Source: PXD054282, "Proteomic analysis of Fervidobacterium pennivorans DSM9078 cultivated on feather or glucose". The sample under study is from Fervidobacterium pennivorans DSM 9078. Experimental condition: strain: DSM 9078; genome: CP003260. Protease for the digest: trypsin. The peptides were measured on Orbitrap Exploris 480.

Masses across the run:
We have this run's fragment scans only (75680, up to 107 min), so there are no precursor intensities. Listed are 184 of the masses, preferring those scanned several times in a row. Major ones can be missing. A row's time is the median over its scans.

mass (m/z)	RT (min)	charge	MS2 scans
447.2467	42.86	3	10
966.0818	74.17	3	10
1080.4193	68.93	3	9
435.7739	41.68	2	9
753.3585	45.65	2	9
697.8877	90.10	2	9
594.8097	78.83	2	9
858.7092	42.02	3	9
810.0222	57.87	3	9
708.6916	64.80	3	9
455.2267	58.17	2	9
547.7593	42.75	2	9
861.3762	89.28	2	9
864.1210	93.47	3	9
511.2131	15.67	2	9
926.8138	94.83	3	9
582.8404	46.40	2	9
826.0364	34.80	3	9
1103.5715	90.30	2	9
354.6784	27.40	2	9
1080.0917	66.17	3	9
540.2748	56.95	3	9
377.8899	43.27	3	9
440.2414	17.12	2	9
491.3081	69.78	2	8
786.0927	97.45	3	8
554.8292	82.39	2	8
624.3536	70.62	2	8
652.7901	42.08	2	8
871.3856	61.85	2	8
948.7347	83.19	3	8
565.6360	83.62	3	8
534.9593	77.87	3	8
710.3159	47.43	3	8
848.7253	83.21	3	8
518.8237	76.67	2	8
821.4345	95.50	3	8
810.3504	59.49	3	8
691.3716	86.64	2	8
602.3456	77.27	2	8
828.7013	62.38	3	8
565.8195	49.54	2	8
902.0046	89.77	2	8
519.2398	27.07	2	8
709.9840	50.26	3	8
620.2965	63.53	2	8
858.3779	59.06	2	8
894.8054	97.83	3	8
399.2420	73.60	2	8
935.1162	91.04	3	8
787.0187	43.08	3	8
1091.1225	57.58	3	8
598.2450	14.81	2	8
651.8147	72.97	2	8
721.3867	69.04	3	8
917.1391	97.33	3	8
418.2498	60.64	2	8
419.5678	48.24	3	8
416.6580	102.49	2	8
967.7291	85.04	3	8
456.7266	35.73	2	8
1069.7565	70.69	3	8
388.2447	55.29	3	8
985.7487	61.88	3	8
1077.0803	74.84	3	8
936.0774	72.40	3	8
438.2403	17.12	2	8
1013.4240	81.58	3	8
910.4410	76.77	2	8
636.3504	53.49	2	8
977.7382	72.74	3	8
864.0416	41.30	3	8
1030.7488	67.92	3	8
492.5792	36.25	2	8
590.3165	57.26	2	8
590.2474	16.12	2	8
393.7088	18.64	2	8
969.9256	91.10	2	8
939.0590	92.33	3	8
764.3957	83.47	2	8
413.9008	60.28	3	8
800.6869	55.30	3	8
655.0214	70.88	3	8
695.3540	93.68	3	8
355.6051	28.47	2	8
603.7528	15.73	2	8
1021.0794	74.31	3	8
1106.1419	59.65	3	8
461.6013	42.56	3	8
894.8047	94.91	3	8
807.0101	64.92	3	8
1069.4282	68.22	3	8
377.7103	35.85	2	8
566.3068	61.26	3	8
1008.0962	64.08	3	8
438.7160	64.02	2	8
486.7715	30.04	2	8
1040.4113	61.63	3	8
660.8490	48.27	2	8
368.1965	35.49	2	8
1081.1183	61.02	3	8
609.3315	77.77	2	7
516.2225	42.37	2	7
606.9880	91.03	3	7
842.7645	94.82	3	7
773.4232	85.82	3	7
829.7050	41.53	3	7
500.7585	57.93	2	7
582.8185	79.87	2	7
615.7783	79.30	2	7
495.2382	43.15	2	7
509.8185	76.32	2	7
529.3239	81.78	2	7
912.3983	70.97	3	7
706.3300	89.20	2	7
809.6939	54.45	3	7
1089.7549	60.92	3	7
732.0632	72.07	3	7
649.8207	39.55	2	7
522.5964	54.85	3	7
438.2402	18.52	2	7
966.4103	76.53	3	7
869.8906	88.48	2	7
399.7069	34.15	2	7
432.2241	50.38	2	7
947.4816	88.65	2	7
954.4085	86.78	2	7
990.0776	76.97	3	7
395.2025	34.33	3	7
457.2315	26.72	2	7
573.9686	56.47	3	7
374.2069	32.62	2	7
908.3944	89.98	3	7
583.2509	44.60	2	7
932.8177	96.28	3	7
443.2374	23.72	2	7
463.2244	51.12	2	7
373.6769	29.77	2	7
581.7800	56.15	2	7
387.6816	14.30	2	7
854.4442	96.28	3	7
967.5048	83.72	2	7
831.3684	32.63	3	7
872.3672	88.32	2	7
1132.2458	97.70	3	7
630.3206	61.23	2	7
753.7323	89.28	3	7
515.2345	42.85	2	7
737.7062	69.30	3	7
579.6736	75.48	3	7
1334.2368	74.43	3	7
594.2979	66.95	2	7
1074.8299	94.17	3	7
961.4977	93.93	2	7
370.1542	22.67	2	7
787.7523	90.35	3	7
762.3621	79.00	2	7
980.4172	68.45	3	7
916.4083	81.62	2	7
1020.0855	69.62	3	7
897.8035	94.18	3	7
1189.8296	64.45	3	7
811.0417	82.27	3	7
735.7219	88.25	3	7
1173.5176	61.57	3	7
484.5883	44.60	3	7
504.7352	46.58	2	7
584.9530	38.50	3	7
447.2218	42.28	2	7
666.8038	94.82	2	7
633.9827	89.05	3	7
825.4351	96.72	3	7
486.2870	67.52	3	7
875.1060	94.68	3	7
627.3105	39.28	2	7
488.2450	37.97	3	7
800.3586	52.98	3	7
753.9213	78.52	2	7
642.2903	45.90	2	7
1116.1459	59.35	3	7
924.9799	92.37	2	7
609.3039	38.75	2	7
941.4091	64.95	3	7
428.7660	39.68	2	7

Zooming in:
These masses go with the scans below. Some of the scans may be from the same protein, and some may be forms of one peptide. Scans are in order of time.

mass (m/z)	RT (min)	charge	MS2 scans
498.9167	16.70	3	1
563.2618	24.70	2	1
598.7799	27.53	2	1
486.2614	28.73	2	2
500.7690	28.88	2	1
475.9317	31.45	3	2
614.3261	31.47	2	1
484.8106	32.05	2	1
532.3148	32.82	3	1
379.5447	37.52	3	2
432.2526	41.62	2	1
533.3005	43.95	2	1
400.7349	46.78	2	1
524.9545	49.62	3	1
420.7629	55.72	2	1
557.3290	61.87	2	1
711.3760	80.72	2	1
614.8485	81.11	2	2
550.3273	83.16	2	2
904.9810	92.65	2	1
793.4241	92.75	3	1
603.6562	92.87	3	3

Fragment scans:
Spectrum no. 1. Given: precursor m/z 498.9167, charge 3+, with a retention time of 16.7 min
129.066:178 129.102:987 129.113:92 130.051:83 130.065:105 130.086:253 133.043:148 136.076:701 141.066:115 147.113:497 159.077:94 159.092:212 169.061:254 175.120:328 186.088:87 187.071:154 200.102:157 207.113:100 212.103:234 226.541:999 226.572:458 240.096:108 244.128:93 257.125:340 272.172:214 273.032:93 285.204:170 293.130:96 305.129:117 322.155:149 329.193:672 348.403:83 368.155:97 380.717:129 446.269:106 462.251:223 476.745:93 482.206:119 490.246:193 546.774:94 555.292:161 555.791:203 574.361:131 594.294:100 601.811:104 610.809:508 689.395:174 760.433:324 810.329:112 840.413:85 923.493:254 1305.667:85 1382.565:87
Assignments: 147.113 = y1 +K, 446.269 = y4 +NGK, 574.361 = y5 +K, 689.395 = y6 +D, 760.433 = y7 +A, 380.717 = y7++, 923.493 = y8 +Y, 462.251 = y8++, 555.292 = y9++ +W, 187.071 = b2 +EG, 129.102 = y1-H2O, 130.086 = y1-NH3, 546.774 = y9-NH3++, 610.809 = y10-NH3++, 169.061 = b2-H2O, 240.096 = b3-H2O, 368.155 = b4-H2O, 159.077 = a2, 257.125 = int GAQ, 136.076 = Imm-Y, 159.092 = Imm-W, 555.791 = y9++ M+1
Match: EGAQWYADKNGKK [firm, 99%]
From: Protein translocase subunit SecD (secD, H9UE72)

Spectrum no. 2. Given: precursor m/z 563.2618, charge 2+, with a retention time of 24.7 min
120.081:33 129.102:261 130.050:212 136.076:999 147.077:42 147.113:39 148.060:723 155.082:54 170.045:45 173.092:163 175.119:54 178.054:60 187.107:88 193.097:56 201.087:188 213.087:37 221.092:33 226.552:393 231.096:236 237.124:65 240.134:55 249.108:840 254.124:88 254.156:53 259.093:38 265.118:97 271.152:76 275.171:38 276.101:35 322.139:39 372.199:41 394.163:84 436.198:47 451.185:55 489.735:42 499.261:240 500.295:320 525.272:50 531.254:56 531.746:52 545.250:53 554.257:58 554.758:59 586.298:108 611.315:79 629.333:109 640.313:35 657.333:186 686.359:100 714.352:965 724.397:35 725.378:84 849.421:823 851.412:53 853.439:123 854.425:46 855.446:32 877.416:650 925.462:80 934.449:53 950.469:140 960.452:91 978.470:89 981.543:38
Assignments: 148.060 = y1 +E, 249.108 = y2 +T, 271.152 = b2 +NR, 499.261 = b4 +LD, 586.298 = b5 +S, 657.333 = b6 +A, 714.352 = b7 +G, 877.416 = b8 +Y, 978.470 = b9 +T, 489.735 = b9++, 130.050 = y1-H2O, 231.096 = y2-H2O, 394.163 = y3-H2O, 451.185 = y4-H2O, 254.124 = b2-NH3, 960.452 = b9-H2O, 629.333 = a6, 686.359 = a7, 849.421 = a8, 950.469 = a9, 554.257 = precursor-H2O++, 193.097 = int GY-CO, 221.092 = int GY, 237.124 = int YT-CO, 265.118 = int YT, 322.139 = int GYT, 136.076 = Imm-Y, 554.758 = precursor-H2O++ M+1
Match: NRLDSAGYTE [firm, 99%]
From: Protein translocase subunit SecD (secD, H9UE72)

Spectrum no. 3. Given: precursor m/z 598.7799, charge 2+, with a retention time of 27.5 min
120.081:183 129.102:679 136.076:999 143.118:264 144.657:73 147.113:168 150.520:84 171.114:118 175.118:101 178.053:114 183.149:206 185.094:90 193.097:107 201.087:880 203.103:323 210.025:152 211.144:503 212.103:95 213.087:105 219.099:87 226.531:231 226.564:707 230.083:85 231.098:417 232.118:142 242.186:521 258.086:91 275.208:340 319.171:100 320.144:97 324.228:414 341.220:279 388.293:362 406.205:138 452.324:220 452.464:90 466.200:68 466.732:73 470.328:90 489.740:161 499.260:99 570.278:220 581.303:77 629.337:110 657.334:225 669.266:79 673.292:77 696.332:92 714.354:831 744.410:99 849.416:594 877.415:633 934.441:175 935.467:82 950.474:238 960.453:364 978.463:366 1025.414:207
Relative to scan 2, the neutral mass is about 71.04 Da heavier. The peaks in common include that scan's b4, b6, b7, b8, b9 and b9++. Moved by the same mass: that scan's y1 to 219.099 (y2 here), y2 to 320.144 (y3 here).
Assignments: 219.099 = y2 +EA, 320.144 = y3 +T, 499.260 = b4, 657.334 = b6 +SA, 714.354 = b7 +G, 877.415 = b8 +Y, 978.463 = b9 +T, 489.740 = b9++, 201.087 = y2-H2O, 696.332 = b7-H2O, 960.453 = b9-H2O, 629.337 = a6, 849.416 = a8, 950.474 = a9, 136.076 = Imm-Y
Match: NRLDSAGYTEA [firm, 99%]
From: Protein translocase subunit SecD (secD, H9UE72)

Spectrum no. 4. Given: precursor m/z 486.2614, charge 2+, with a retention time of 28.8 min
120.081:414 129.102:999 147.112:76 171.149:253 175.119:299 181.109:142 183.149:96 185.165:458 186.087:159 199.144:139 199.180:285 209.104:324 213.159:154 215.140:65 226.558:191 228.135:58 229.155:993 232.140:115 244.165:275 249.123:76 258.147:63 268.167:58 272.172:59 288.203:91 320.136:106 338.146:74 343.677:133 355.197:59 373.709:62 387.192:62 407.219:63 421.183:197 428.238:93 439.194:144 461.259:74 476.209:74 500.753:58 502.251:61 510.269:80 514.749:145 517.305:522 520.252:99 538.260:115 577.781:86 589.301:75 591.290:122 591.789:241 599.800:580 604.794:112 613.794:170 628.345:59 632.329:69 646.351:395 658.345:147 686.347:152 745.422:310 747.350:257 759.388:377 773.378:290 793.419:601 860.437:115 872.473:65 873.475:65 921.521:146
Assignments: 175.119 = y1 +R, 232.140 = y2 +G, 476.209 = y4 +ED, 686.347 = y6 +PI, 343.677 = y6++, 773.378 = y7 +S, 387.192 = y7++, 199.144 = b2 +VV, 268.167 = b3-H2O, 171.149 = a2
Match: VVSPIEDGR [good, 85%]; or something else [speculative, 15%]
From: Protein translocase subunit SecD (secD, H9UE72)

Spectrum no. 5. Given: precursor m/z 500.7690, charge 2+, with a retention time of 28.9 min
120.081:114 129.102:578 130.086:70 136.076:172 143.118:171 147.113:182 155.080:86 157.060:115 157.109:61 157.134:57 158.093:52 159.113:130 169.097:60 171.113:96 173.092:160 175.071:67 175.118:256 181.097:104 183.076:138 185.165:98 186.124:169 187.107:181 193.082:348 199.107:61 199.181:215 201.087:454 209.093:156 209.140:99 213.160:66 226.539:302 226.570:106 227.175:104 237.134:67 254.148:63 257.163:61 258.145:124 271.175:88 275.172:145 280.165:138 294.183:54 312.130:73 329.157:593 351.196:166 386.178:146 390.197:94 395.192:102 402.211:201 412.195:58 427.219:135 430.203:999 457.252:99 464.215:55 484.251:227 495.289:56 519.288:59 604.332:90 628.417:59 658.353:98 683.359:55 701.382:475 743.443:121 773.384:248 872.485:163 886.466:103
Assignments: 147.113 = y1 +K, 275.172 = y2 +Q, 390.197 = y3 +D, 604.332 = y5 +TI, 701.382 = y6 +P, 351.196 = y6++, 201.087 = b2 +EA, 129.102 = y1-H2O, 130.086 = y1-NH3, 257.163 = y2-H2O, 258.145 = y2-NH3, 183.076 = b2-H2O, 173.092 = a2, 427.219 = int PTID
Match: EAVPTIDQK [firm, 99%]
From: Protein translocase subunit SecD (secD, H9UE72)

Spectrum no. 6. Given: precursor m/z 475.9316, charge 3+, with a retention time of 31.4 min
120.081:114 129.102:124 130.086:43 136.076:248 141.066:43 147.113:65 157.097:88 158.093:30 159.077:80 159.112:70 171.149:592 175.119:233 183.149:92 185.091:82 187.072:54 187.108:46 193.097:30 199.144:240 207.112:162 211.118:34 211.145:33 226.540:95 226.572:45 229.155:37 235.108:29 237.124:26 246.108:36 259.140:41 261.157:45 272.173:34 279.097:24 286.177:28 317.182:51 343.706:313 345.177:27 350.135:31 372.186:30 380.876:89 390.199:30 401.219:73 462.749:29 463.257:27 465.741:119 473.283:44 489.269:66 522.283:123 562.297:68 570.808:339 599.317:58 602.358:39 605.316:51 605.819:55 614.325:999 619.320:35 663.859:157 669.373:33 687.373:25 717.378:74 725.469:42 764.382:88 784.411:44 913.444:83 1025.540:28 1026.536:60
Against scan 4, the neutral mass is about 454.26 Da heavier. Shared peaks include scan 4's b2 and y1. Shifted by that mass, divided by the ion's charge: scan 4's y6++ to 570.808 (y10++ here), y7++ to 614.325 (y11++ here).
Assignments: 175.119 = y1 +R, 473.283 = y4 +GQI, 343.706 = y6++ +GR, 401.219 = y7++ +D, 465.741 = y8++ +E, 522.283 = y9++ +I, 570.808 = y10++ +P, 380.876 = y10+++, 614.325 = y11++ +S, 663.859 = y12++ +V, 199.144 = b2 +VV, 286.177 = b3 +S, 158.093 = y1-NH3, 669.373 = y6-NH3, 784.411 = y7-NH3, 913.444 = y8-NH3, 1025.540 = y9-H2O, 1026.536 = y9-NH3, 562.297 = y10-NH3++, 605.316 = y11-H2O++, 171.149 = a2, 157.097 = int SP-CO, 159.112 = int VS-CO, 183.149 = int PI-CO, 185.091 = int SP, 187.108 = int VS, 211.145 = int PI, 605.819 = y11-H2O++ M+1
Match: VVSPIEDGRGQIR [firm, 99%]
From: Protein translocase subunit SecD (secD, H9UE72)

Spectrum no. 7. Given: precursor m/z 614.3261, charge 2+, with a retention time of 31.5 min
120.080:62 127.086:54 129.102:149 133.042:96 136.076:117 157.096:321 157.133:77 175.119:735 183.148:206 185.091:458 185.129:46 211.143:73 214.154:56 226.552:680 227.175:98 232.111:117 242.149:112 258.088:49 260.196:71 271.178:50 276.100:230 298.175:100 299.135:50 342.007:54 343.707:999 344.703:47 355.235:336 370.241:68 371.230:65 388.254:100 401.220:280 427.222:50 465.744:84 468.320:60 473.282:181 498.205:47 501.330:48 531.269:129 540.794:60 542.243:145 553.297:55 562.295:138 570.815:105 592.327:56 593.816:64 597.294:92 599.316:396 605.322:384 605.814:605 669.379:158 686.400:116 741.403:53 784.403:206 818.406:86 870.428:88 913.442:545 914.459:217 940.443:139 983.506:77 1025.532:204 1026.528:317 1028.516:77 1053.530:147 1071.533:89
Relative to scan 6, this peptide measures about 198.14 Da lighter. Recurring here: scan 6's y1, y4, y6++, y7++, y8++ and y10++.
Assignments: 175.119 = y1 +R, 473.282 = y4 +GQI, 686.400 = y6 +GR, 343.707 = y6++, 401.220 = y7++ +D, 465.744 = y8++ +E, 570.815 = y10++ +PI, 185.091 = b2 +SP, 298.175 = b3 +I, 427.222 = b4 +E, 542.243 = b5 +D, 940.443 = b9, 1053.530 = b10 +I, 271.178 = y2-NH3, 669.379 = y6-NH3, 784.403 = y7-NH3, 913.442 = y8-NH3, 1025.532 = y9-H2O, 1026.528 = y9-NH3, 562.295 = y10-NH3++, 157.096 = a2, 605.322 = precursor-H2O++, 605.814 = precursor-NH3++, 183.148 = int PI-CO, 211.143 = int PI, 214.154 = int QI-CO, 242.149 = int QI
Match: SPIEDGRGQIR [firm, 99%]
From: Protein translocase subunit SecD (secD, H9UE72)

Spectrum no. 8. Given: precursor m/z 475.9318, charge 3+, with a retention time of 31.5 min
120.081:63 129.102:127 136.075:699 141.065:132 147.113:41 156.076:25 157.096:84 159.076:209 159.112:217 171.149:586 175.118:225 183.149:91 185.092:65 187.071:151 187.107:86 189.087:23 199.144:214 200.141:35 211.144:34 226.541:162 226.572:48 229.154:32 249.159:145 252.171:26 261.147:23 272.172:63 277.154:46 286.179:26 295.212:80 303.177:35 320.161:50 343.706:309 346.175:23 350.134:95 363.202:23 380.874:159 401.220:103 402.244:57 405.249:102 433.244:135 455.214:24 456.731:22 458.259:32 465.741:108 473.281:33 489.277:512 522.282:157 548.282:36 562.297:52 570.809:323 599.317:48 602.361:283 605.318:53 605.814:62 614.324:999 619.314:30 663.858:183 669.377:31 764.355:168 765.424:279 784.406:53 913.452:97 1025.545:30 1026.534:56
The same precursor as scan 6 and at about the same time. Shared peaks include scan 6's y6++, y7++, y8++, y9++, y10++, y10+++, y11++ and y12++.
Assignments: 175.118 = y1 +R, 473.281 = y4 +GQI, 343.706 = y6++ +GR, 401.220 = y7++ +D, 465.741 = y8++ +E, 522.282 = y9++ +I, 570.809 = y10++ +P, 380.874 = y10+++, 614.324 = y11++ +S, 663.858 = y12++ +V, 199.144 = b2 +VV, 669.377 = y6-NH3, 784.406 = y7-NH3, 913.452 = y8-NH3, 456.731 = y8-H2O++, 1025.545 = y9-H2O, 1026.534 = y9-NH3, 562.297 = y10-NH3++, 605.318 = y11-H2O++, 605.814 = y11-NH3++, 171.149 = a2, 157.096 = int SP-CO, 159.112 = int VS-CO, 183.149 = int PI-CO, 185.092 = int SP, 187.107 = int VS, 211.144 = int PI, 455.214 = int PIED
Match: VVSPIEDGRGQIR [firm, 99%]
From: Protein translocase subunit SecD (secD, H9UE72)

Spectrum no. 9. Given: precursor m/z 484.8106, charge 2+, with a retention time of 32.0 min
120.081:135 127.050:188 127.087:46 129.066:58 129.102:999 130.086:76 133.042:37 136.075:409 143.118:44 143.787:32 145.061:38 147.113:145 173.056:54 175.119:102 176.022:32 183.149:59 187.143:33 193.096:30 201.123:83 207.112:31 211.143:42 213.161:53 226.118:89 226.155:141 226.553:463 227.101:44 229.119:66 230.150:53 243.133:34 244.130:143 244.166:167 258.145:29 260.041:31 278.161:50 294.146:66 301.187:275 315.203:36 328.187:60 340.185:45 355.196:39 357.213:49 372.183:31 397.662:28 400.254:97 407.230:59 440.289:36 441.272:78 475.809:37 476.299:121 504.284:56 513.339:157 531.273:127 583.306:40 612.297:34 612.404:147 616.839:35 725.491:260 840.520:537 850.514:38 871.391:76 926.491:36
Assignments: 147.113 = y1 +K, 244.166 = y2 +P, 301.187 = y3 +G, 400.254 = y4 +V, 513.339 = y5 +L, 612.404 = y6 +V, 725.491 = y7 +L, 840.520 = y8 +D, 244.130 = b2 +KD, 357.213 = b3 +L, 129.102 = y1-H2O, 130.086 = y1-NH3, 226.155 = y2-H2O, 226.118 = b2-H2O, 227.101 = b2-NH3, 340.185 = b3-NH3, 475.809 = precursor-H2O++, 476.299 = precursor-NH3++, 328.187 = int DLV, 441.272 = int DLVL
Match: KDLVLVGPK [firm, 99%]
From: Protein translocase subunit SecD (secD, H9UE72)

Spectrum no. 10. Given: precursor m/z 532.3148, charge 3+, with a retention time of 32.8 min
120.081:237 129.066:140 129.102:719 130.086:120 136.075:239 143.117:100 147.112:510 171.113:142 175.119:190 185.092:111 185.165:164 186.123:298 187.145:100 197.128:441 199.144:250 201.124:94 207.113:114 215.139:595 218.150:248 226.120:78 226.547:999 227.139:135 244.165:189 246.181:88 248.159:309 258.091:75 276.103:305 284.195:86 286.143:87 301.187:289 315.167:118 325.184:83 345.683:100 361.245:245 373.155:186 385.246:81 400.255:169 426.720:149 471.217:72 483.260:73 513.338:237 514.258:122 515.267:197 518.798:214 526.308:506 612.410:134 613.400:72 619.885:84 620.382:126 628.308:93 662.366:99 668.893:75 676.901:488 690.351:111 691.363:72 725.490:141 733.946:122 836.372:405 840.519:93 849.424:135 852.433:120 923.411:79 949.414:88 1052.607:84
Relative to scan 9, the neutral mass is about 626.32 Da heavier. Shared peaks include scan 9's y1, y2, y3, y4, y5, y6, y7 and y8.
Assignments: 147.112 = y1 +K, 244.165 = y2 +P, 301.187 = y3 +G, 400.255 = y4 +V, 513.338 = y5 +L, 612.410 = y6 +V, 725.490 = y7 +L, 840.519 = y8 +D, 619.885 = y11++ +NRK, 676.901 = y12++ +N, 471.217 = b4, 129.102 = y1-H2O, 130.086 = y1-NH3, 227.139 = y2-NH3, 852.433 = b7-H2O, 426.720 = b7-H2O++, 483.260 = b8-H2O++, 215.139 = a2, 526.308 = precursor-H2O+++, 620.382 = y11++ M+1
Match: EINNRKDLVLVGPK [firm, 99%]
From: Protein translocase subunit SecD (secD, H9UE72)

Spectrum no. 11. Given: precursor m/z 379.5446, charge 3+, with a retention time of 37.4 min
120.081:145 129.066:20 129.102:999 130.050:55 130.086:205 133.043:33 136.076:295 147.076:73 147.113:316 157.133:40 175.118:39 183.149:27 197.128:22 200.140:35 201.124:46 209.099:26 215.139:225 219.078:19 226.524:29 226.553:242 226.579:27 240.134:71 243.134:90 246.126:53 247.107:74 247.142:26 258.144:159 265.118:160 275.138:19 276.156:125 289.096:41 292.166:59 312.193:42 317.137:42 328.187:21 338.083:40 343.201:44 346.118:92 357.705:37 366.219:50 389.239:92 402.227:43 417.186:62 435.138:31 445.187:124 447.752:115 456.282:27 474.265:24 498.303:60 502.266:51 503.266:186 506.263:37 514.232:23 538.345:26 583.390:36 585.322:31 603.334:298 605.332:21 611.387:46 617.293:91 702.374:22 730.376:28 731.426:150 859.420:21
Assignments: 147.113 = y1 +K, 276.156 = y2 +E, 389.239 = y3 +I, 603.334 = y5 +VD, 731.426 = y6 +K, 366.219 = y6++, 447.752 = y7++ +Y, 243.134 = b2 +LE, 129.102 = y1-H2O, 130.086 = y1-NH3, 258.144 = y2-H2O, 585.322 = y5-H2O, 357.705 = y6-NH3++, 503.266 = y8-H2O++, 730.376 = b6-H2O, 215.139 = a2, 292.166 = int YK, 328.187 = int VDI, 456.282 = int KVDI, 506.263 = int YKVD, 136.076 = Imm-Y
Match: LEYKVDIEK [good, 95%]
From: Protein translocase subunit SecD (secD, H9UE72)

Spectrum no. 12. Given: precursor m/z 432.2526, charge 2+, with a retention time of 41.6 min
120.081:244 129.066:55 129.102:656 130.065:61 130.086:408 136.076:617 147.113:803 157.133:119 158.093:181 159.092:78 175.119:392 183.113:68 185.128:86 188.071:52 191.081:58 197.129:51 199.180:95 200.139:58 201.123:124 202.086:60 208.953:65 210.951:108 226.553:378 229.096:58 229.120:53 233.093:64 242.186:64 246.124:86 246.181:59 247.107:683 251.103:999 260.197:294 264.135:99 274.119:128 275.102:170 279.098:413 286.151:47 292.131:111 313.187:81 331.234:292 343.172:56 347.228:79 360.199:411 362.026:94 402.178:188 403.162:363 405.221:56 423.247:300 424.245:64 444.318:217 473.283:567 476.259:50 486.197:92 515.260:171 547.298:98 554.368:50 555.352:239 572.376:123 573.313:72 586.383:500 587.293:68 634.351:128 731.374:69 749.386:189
Assignments: 147.113 = y1 +K, 260.197 = y2 +L, 331.234 = y3 +A, 444.318 = y4 +L, 572.376 = y5 +Q, 292.131 = b2 +QY, 129.102 = y1-H2O, 130.086 = y1-NH3, 242.186 = y2-H2O, 555.352 = y5-NH3, 274.119 = b2-H2O, 275.102 = b2-NH3, 402.178 = b3-H2O, 403.162 = b3-NH3, 515.260 = b4-H2O, 264.135 = a2, 423.247 = precursor-H2O++, 313.187 = int QLA, 136.076 = Imm-Y
Match: QYQLALK [firm, 99%]
From: Protein translocase subunit SecD (secD, H9UE72)

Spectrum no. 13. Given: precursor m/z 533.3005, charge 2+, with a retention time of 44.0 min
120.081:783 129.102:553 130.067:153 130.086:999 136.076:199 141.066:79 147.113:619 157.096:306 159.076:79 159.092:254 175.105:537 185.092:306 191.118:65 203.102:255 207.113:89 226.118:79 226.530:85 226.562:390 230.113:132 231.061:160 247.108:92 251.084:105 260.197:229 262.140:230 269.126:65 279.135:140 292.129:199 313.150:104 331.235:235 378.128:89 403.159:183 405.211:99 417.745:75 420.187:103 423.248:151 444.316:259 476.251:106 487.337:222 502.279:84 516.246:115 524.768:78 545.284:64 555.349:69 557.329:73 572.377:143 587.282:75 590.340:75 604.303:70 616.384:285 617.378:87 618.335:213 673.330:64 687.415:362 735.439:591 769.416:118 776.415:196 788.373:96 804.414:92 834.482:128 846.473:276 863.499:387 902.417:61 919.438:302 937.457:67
Relative to scan 12, this peptide measures about 202.10 Da heavier. Shared peaks include that scan's y1, y2, y3, y4 and y5.
Assignments: 147.113 = y1 +K, 260.197 = y2 +L, 331.235 = y3 +A, 444.316 = y4 +L, 572.377 = y5 +Q, 735.439 = y6 +Y, 863.499 = y7 +Q, 203.102 = b2 +TT, 129.102 = y1-H2O, 130.086 = y1-NH3, 555.349 = y5-NH3, 846.473 = y7-NH3, 185.092 = b2-H2O, 313.150 = b3-H2O, 175.105 = a2, 230.113 = int TQ, 292.129 = int QY, 405.211 = int YQL, 420.187 = int QYQ, 476.251 = int YQLA, 136.076 = Imm-Y
Match: TTQYQLALK [firm, 99%]
From: Protein translocase subunit SecD (secD, H9UE72)

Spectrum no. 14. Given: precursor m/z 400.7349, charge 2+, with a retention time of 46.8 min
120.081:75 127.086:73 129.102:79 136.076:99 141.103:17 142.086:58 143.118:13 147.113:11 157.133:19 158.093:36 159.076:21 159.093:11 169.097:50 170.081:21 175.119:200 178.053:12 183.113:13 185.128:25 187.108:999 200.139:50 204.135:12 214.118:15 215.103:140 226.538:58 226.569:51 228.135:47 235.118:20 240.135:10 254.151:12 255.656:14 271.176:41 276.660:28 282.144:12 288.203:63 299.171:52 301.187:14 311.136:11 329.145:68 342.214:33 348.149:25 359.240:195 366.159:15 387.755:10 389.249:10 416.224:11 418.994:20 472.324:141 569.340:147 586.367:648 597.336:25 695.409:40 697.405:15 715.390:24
Assignments: 175.119 = y1 +R, 288.203 = y2 +L, 359.240 = y3 +A, 472.324 = y4 +L, 586.367 = y5 +N, 215.103 = b2 +DV, 329.145 = b3 +N, 158.093 = y1-NH3, 271.176 = y2-NH3, 342.214 = y3-NH3, 569.340 = y5-NH3, 311.136 = b3-H2O, 187.108 = a2, 157.133 = int LA-CO, 185.128 = int LA, 200.139 = int NL-CO, 214.118 = int VN, 228.135 = int NL, 299.171 = int NLA
Match: DVNLALR [firm, 99%]
From: Protein translocase subunit SecD (secD, H9UE72)

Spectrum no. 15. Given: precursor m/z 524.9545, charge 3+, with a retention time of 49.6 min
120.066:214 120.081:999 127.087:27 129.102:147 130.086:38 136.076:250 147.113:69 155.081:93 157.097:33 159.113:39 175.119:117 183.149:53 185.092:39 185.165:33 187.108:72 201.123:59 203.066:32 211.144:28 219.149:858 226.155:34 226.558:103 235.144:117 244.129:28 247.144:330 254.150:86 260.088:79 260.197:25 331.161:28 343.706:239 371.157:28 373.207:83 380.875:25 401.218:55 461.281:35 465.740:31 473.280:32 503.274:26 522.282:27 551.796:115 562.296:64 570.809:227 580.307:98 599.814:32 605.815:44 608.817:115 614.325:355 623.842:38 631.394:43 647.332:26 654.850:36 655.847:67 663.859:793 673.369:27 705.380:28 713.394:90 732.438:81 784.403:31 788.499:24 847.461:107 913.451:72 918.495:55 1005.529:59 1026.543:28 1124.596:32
Relative to scan 8, the neutral mass is about 147.07 Da heavier. The peaks in common include that scan's y4, y6++, y7++, y8++, y9++, y10++, y11++ and y12++.
Assignments: 175.119 = y1 +R, 473.280 = y4 +GQI, 343.706 = y6++ +GR, 401.218 = y7++ +D, 465.740 = y8++ +E, 522.282 = y9++ +I, 570.809 = y10++ +P, 614.325 = y11++ +S, 663.859 = y12++ +V, 713.394 = y13++ +V, 247.144 = b2 +FV, 784.403 = y7-NH3, 913.451 = y8-NH3, 562.296 = y10-NH3++, 605.815 = y11-NH3++, 654.850 = y12-H2O++, 219.149 = a2, 157.097 = int SP-CO, 159.113 = int VS-CO, 183.149 = int PI-CO, 185.092 = int SP, 187.108 = int VS, 211.144 = int PI, 120.081 = Imm-F
Match: FVVSPIEDGRGQIR [firm, 99%]
From: Protein translocase subunit SecD (secD, H9UE72)

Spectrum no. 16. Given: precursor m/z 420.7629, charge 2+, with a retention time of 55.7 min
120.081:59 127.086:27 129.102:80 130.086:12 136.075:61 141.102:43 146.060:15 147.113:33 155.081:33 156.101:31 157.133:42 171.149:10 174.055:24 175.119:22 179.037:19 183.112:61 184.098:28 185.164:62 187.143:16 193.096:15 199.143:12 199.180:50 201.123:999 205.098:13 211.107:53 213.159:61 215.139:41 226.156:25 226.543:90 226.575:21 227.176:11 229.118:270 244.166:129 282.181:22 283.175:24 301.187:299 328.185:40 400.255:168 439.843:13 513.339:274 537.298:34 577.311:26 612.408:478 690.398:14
Relative to scan 9, this peptide measures about 128.10 Da lighter. The peaks in common include that scan's y1, y2, y3, y4, y5 and y6. Shifted by that mass: that scan's b3 to 229.118 (b2 here).
Assignments: 147.113 = y1 +K, 244.166 = y2 +P, 301.187 = y3 +G, 400.255 = y4 +V, 513.339 = y5 +L, 612.408 = y6 +V, 229.118 = b2 +DL, 328.185 = b3 +V, 129.102 = y1-H2O, 130.086 = y1-NH3, 226.156 = y2-H2O, 283.175 = y3-H2O, 211.107 = b2-H2O, 201.123 = a2, 127.086 = int GP-CO, 155.081 = int GP, 185.164 = int LV-CO, 213.159 = int LV
Match: DLVLVGPK [firm, 99%]
From: Protein translocase subunit SecD (secD, H9UE72)

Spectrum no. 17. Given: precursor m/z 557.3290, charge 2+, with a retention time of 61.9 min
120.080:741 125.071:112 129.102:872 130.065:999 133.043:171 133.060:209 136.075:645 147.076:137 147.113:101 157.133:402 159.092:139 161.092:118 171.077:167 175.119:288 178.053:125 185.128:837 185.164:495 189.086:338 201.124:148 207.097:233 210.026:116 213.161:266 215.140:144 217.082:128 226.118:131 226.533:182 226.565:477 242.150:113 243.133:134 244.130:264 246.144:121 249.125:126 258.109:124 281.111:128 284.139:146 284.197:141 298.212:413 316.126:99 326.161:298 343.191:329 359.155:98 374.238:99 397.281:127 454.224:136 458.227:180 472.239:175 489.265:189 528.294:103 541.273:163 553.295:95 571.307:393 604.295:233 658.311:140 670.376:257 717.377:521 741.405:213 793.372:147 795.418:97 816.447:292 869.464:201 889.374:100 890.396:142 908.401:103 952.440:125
Assignments: 147.076 = y1 +Q, 246.144 = y2 +V, 374.238 = y3 +K, 489.265 = y4 +D, 604.295 = y5 +D, 717.377 = y6 +L, 816.447 = y7 +V, 185.128 = b2 +LA, 298.212 = b3 +I, 397.281 = b4 +V, 472.239 = y4-NH3, 157.133 = a2, 284.197 = int AIV, 359.155 = int DDK, 458.227 = int DDKV
Match: LAIVLDDKVQ [firm, 99%]
From: Protein translocase subunit SecD (secD, H9UE72)

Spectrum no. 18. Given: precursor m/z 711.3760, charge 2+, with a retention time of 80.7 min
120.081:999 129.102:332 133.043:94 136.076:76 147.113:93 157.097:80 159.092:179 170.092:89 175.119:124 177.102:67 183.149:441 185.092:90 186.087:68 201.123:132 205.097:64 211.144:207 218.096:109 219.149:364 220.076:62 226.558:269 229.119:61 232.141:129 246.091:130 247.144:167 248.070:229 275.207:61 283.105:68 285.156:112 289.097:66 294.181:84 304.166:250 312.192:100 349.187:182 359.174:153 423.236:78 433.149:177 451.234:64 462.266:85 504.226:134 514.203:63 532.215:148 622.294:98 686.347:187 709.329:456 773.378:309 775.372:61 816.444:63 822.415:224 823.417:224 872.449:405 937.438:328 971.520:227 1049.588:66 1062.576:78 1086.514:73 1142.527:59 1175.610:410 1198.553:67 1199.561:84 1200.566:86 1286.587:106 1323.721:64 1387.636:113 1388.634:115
Compared with scan 4, the neutral mass is about 450.23 Da heavier. Recurring here: scan 4's y1, y2, y6 and y7.
Assignments: 175.119 = y1 +R, 232.141 = y2 +G, 686.347 = y6, 773.378 = y7 +S, 872.449 = y8 +V, 971.520 = y9 +V, 1175.610 = y11 +GF, 247.144 = b2 +FV, 304.166 = b3 +G, 451.234 = b4 +F, 219.149 = a2, 423.236 = a4, 120.081 = Imm-F
Match: FVGFVVSPIEDGR [firm, 99%]
From: Protein translocase subunit SecD (secD, H9UE72)

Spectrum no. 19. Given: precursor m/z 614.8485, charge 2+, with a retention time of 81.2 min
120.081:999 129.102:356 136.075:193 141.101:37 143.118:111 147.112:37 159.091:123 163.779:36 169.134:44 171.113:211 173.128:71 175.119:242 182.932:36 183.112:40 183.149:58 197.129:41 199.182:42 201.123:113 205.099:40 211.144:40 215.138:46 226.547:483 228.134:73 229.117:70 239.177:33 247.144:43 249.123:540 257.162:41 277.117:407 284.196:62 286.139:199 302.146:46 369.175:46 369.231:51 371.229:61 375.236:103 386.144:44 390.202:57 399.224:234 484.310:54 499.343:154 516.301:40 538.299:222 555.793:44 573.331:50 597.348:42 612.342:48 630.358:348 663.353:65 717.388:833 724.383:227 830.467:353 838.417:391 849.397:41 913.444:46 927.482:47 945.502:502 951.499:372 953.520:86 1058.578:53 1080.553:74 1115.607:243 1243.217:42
Assignments: 573.331 = y5, 630.358 = y6 +G, 717.388 = y7 +S, 830.467 = y8 +L, 945.502 = y9 +D, 1058.578 = y10 +L, 1115.607 = y11 +G, 171.113 = b2 +LG, 284.196 = b3 +L, 399.224 = b4 +D, 612.342 = y6-H2O, 927.482 = y9-H2O, 143.118 = a2, 371.229 = a4, 286.139 = int GLD
Match: LGLDLSGGVRLE [firm, 99%]
From: Protein translocase subunit SecD (secD, H9UE72)

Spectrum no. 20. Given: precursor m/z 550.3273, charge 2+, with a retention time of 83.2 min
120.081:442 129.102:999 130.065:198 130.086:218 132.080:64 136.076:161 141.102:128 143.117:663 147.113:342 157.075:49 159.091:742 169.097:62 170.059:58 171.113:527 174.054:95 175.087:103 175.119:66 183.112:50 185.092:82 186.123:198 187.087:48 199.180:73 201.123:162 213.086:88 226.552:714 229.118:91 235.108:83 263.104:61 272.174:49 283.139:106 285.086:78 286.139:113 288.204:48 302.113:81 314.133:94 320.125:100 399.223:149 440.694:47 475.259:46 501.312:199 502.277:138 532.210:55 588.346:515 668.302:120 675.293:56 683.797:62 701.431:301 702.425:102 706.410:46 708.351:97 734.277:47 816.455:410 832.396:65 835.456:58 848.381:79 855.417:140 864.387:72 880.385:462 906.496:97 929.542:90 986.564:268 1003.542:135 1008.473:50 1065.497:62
Relative to scan 19, this peptide measures about 129.04 Da lighter. The peaks in common include that scan's b2 and b4. Shifted by that mass: scan 19's y6 to 501.312 (y5 here), y7 to 588.346 (y6 here), y8 to 701.431 (y7 here), y9 to 816.455 (y8 here), y10 to 929.542 (y9 here).
Assignments: 288.204 = y2 +RL, 501.312 = y5 +GGV, 588.346 = y6 +S, 701.431 = y7 +L, 816.455 = y8 +D, 929.542 = y9 +L, 986.564 = y10 +G, 171.113 = b2 +LG, 399.223 = b4 +LD, 143.117 = a2, 286.139 = int GLD
Match: LGLDLSGGVRL [firm, 99%]
From: Protein translocase subunit SecD (secD, H9UE72)

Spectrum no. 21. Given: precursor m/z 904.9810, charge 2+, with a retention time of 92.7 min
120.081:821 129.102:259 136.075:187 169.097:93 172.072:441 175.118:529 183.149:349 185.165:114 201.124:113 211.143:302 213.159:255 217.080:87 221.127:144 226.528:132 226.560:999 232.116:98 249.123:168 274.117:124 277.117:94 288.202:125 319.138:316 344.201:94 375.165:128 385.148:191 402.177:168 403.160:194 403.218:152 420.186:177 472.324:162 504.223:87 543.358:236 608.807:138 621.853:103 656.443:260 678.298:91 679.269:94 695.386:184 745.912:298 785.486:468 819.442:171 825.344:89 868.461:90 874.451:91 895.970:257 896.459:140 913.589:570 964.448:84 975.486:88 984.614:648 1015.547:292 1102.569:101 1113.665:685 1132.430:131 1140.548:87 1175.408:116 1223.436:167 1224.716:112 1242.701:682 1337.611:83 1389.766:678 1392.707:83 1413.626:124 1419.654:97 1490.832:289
Assignments: 175.118 = y1 +R, 288.202 = y2 +L, 472.324 = y4 +AI, 543.358 = y5 +A, 656.443 = y6 +L, 785.486 = y7 +E, 913.589 = y8 +K, 984.614 = y9 +A, 1113.665 = y10 +E, 1242.701 = y11 +E, 621.853 = y11++, 1389.766 = y12 +F, 695.386 = y12++, 1490.832 = y13 +T, 745.912 = y13++, 819.442 = y14++ +F, 172.072 = b2 +GN, 319.138 = b3 +F, 420.186 = b4 +T, 825.344 = b7 +FEE, 1337.611 = b12, 402.177 = b4-H2O, 403.160 = b4-NH3, 678.298 = b6-H2O, 679.269 = b6-NH3, 504.223 = b9-NH3++, 895.970 = precursor-H2O++, 896.459 = precursor-NH3++, 221.127 = int FT-CO, 249.123 = int FT, 277.117 = int FE, 120.081 = Imm-F
Match: GNFTFEEAKELAAILR [firm, 99%]
From: Protein translocase subunit SecD (secD, H9UE72)

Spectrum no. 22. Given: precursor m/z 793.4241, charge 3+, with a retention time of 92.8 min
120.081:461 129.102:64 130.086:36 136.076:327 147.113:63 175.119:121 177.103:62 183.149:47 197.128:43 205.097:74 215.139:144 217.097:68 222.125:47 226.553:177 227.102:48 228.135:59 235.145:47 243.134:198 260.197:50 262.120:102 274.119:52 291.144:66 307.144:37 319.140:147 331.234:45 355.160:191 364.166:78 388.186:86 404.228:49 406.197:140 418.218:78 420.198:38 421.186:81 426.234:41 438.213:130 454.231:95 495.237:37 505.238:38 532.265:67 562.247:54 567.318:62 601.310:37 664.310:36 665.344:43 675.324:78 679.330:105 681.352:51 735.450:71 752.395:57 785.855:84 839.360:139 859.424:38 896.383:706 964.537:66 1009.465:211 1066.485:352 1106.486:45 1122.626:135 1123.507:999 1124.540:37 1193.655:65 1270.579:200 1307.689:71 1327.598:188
Relative to scan 13, this peptide measures about 1312.66 Da heavier. Shared peaks include that scan's y1, y2 and y3.
Assignments: 147.113 = y1 +K, 260.197 = y2 +L, 331.234 = y3 +A, 964.537 = y8, 1122.626 = y10 +GT, 1193.655 = y11 +A, 1307.689 = y12 +N, 243.134 = b2 +EL, 406.197 = b3 +Y, 859.424 = b7, 129.102 = y1-H2O, 130.086 = y1-NH3, 388.186 = b3-H2O, 215.139 = a2, 355.160 = int PEQ, 454.231 = int VPEQ, 567.318 = int PEQVL, 681.352 = int PEQVLN, 136.076 = Imm-Y
Match: ELYVPEQVLNAGTTQYQLALK [firm, 99%]
From: Protein translocase subunit SecD (secD, H9UE72)

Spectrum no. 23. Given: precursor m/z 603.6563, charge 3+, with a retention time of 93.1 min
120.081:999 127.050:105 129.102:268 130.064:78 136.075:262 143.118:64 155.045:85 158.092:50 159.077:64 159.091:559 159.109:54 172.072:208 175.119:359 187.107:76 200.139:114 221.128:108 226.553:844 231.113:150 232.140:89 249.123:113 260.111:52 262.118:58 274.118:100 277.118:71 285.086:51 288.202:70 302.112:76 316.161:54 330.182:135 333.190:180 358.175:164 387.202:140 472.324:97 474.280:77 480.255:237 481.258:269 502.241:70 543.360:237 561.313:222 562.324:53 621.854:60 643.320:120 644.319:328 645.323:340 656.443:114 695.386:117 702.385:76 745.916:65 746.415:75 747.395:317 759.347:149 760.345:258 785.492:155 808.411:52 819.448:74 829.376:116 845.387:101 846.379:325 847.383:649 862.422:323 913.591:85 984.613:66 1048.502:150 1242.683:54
Same neutral mass as scan 21, in a different charge state and at about the same time. The peaks in common include scan 21's y6, y7, y8, y9, y11++, y12++, y13++ and y14++.
Assignments: 175.119 = y1 +R, 288.202 = y2 +L, 472.324 = y4 +AI, 543.360 = y5 +A, 656.443 = y6 +L, 785.492 = y7 +E, 913.591 = y8 +K, 984.613 = y9 +A, 621.854 = y11++ +EE, 695.386 = y12++ +F, 745.916 = y13++ +T, 819.448 = y14++ +F, 172.072 = b2 +GN, 158.092 = y1-NH3, 155.045 = b2-NH3, 302.112 = b3-NH3, 120.081 = Imm-F, 746.415 = y13++ M+1
Match: GNFTFEEAKELAAILR [firm, 99%]
From: Protein translocase subunit SecD (secD, H9UE72)

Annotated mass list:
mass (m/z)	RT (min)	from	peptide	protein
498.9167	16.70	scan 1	EGAQWYADKNGKK	secD
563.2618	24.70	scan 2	NRLDSAGYTE	secD
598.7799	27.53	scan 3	NRLDSAGYTEA	secD
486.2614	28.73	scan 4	VVSPIEDGR	secD
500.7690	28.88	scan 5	EAVPTIDQK	secD
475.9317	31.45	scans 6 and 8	VVSPIEDGRGQIR	secD
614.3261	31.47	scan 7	SPIEDGRGQIR	secD
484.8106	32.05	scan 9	KDLVLVGPK	secD
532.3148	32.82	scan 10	EINNRKDLVLVGPK	secD
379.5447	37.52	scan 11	LEYKVDIEK	secD
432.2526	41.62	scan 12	QYQLALK	secD
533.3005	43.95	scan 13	TTQYQLALK	secD
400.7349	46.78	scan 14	DVNLALR	secD
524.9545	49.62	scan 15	FVVSPIEDGRGQIR	secD
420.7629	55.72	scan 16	DLVLVGPK	secD
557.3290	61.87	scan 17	LAIVLDDKVQ	secD
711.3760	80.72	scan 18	FVGFVVSPIEDGR	secD
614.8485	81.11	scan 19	LGLDLSGGVRLE	secD
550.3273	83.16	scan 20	LGLDLSGGVRL	secD
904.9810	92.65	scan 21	GNFTFEEAKELAAILR	secD
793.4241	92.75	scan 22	ELYVPEQVLNAGTTQYQLALK	secD
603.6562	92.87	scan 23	GNFTFEEAKELAAILR	secD

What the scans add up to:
- Scans 1, 2, 3, 4, 5, 6, 7, 8, 9, 10, 11, 12, 13, 14, 15, 16, 17, 18, 19, 20, 21, 22 and 23: 21 peptides of Protein translocase subunit SecD (secD, H9UE72). These scans cover residues 42-60, 78-88, 143-162, 169-182, 185-193, 218-238 and 241-283 of its 474 residues.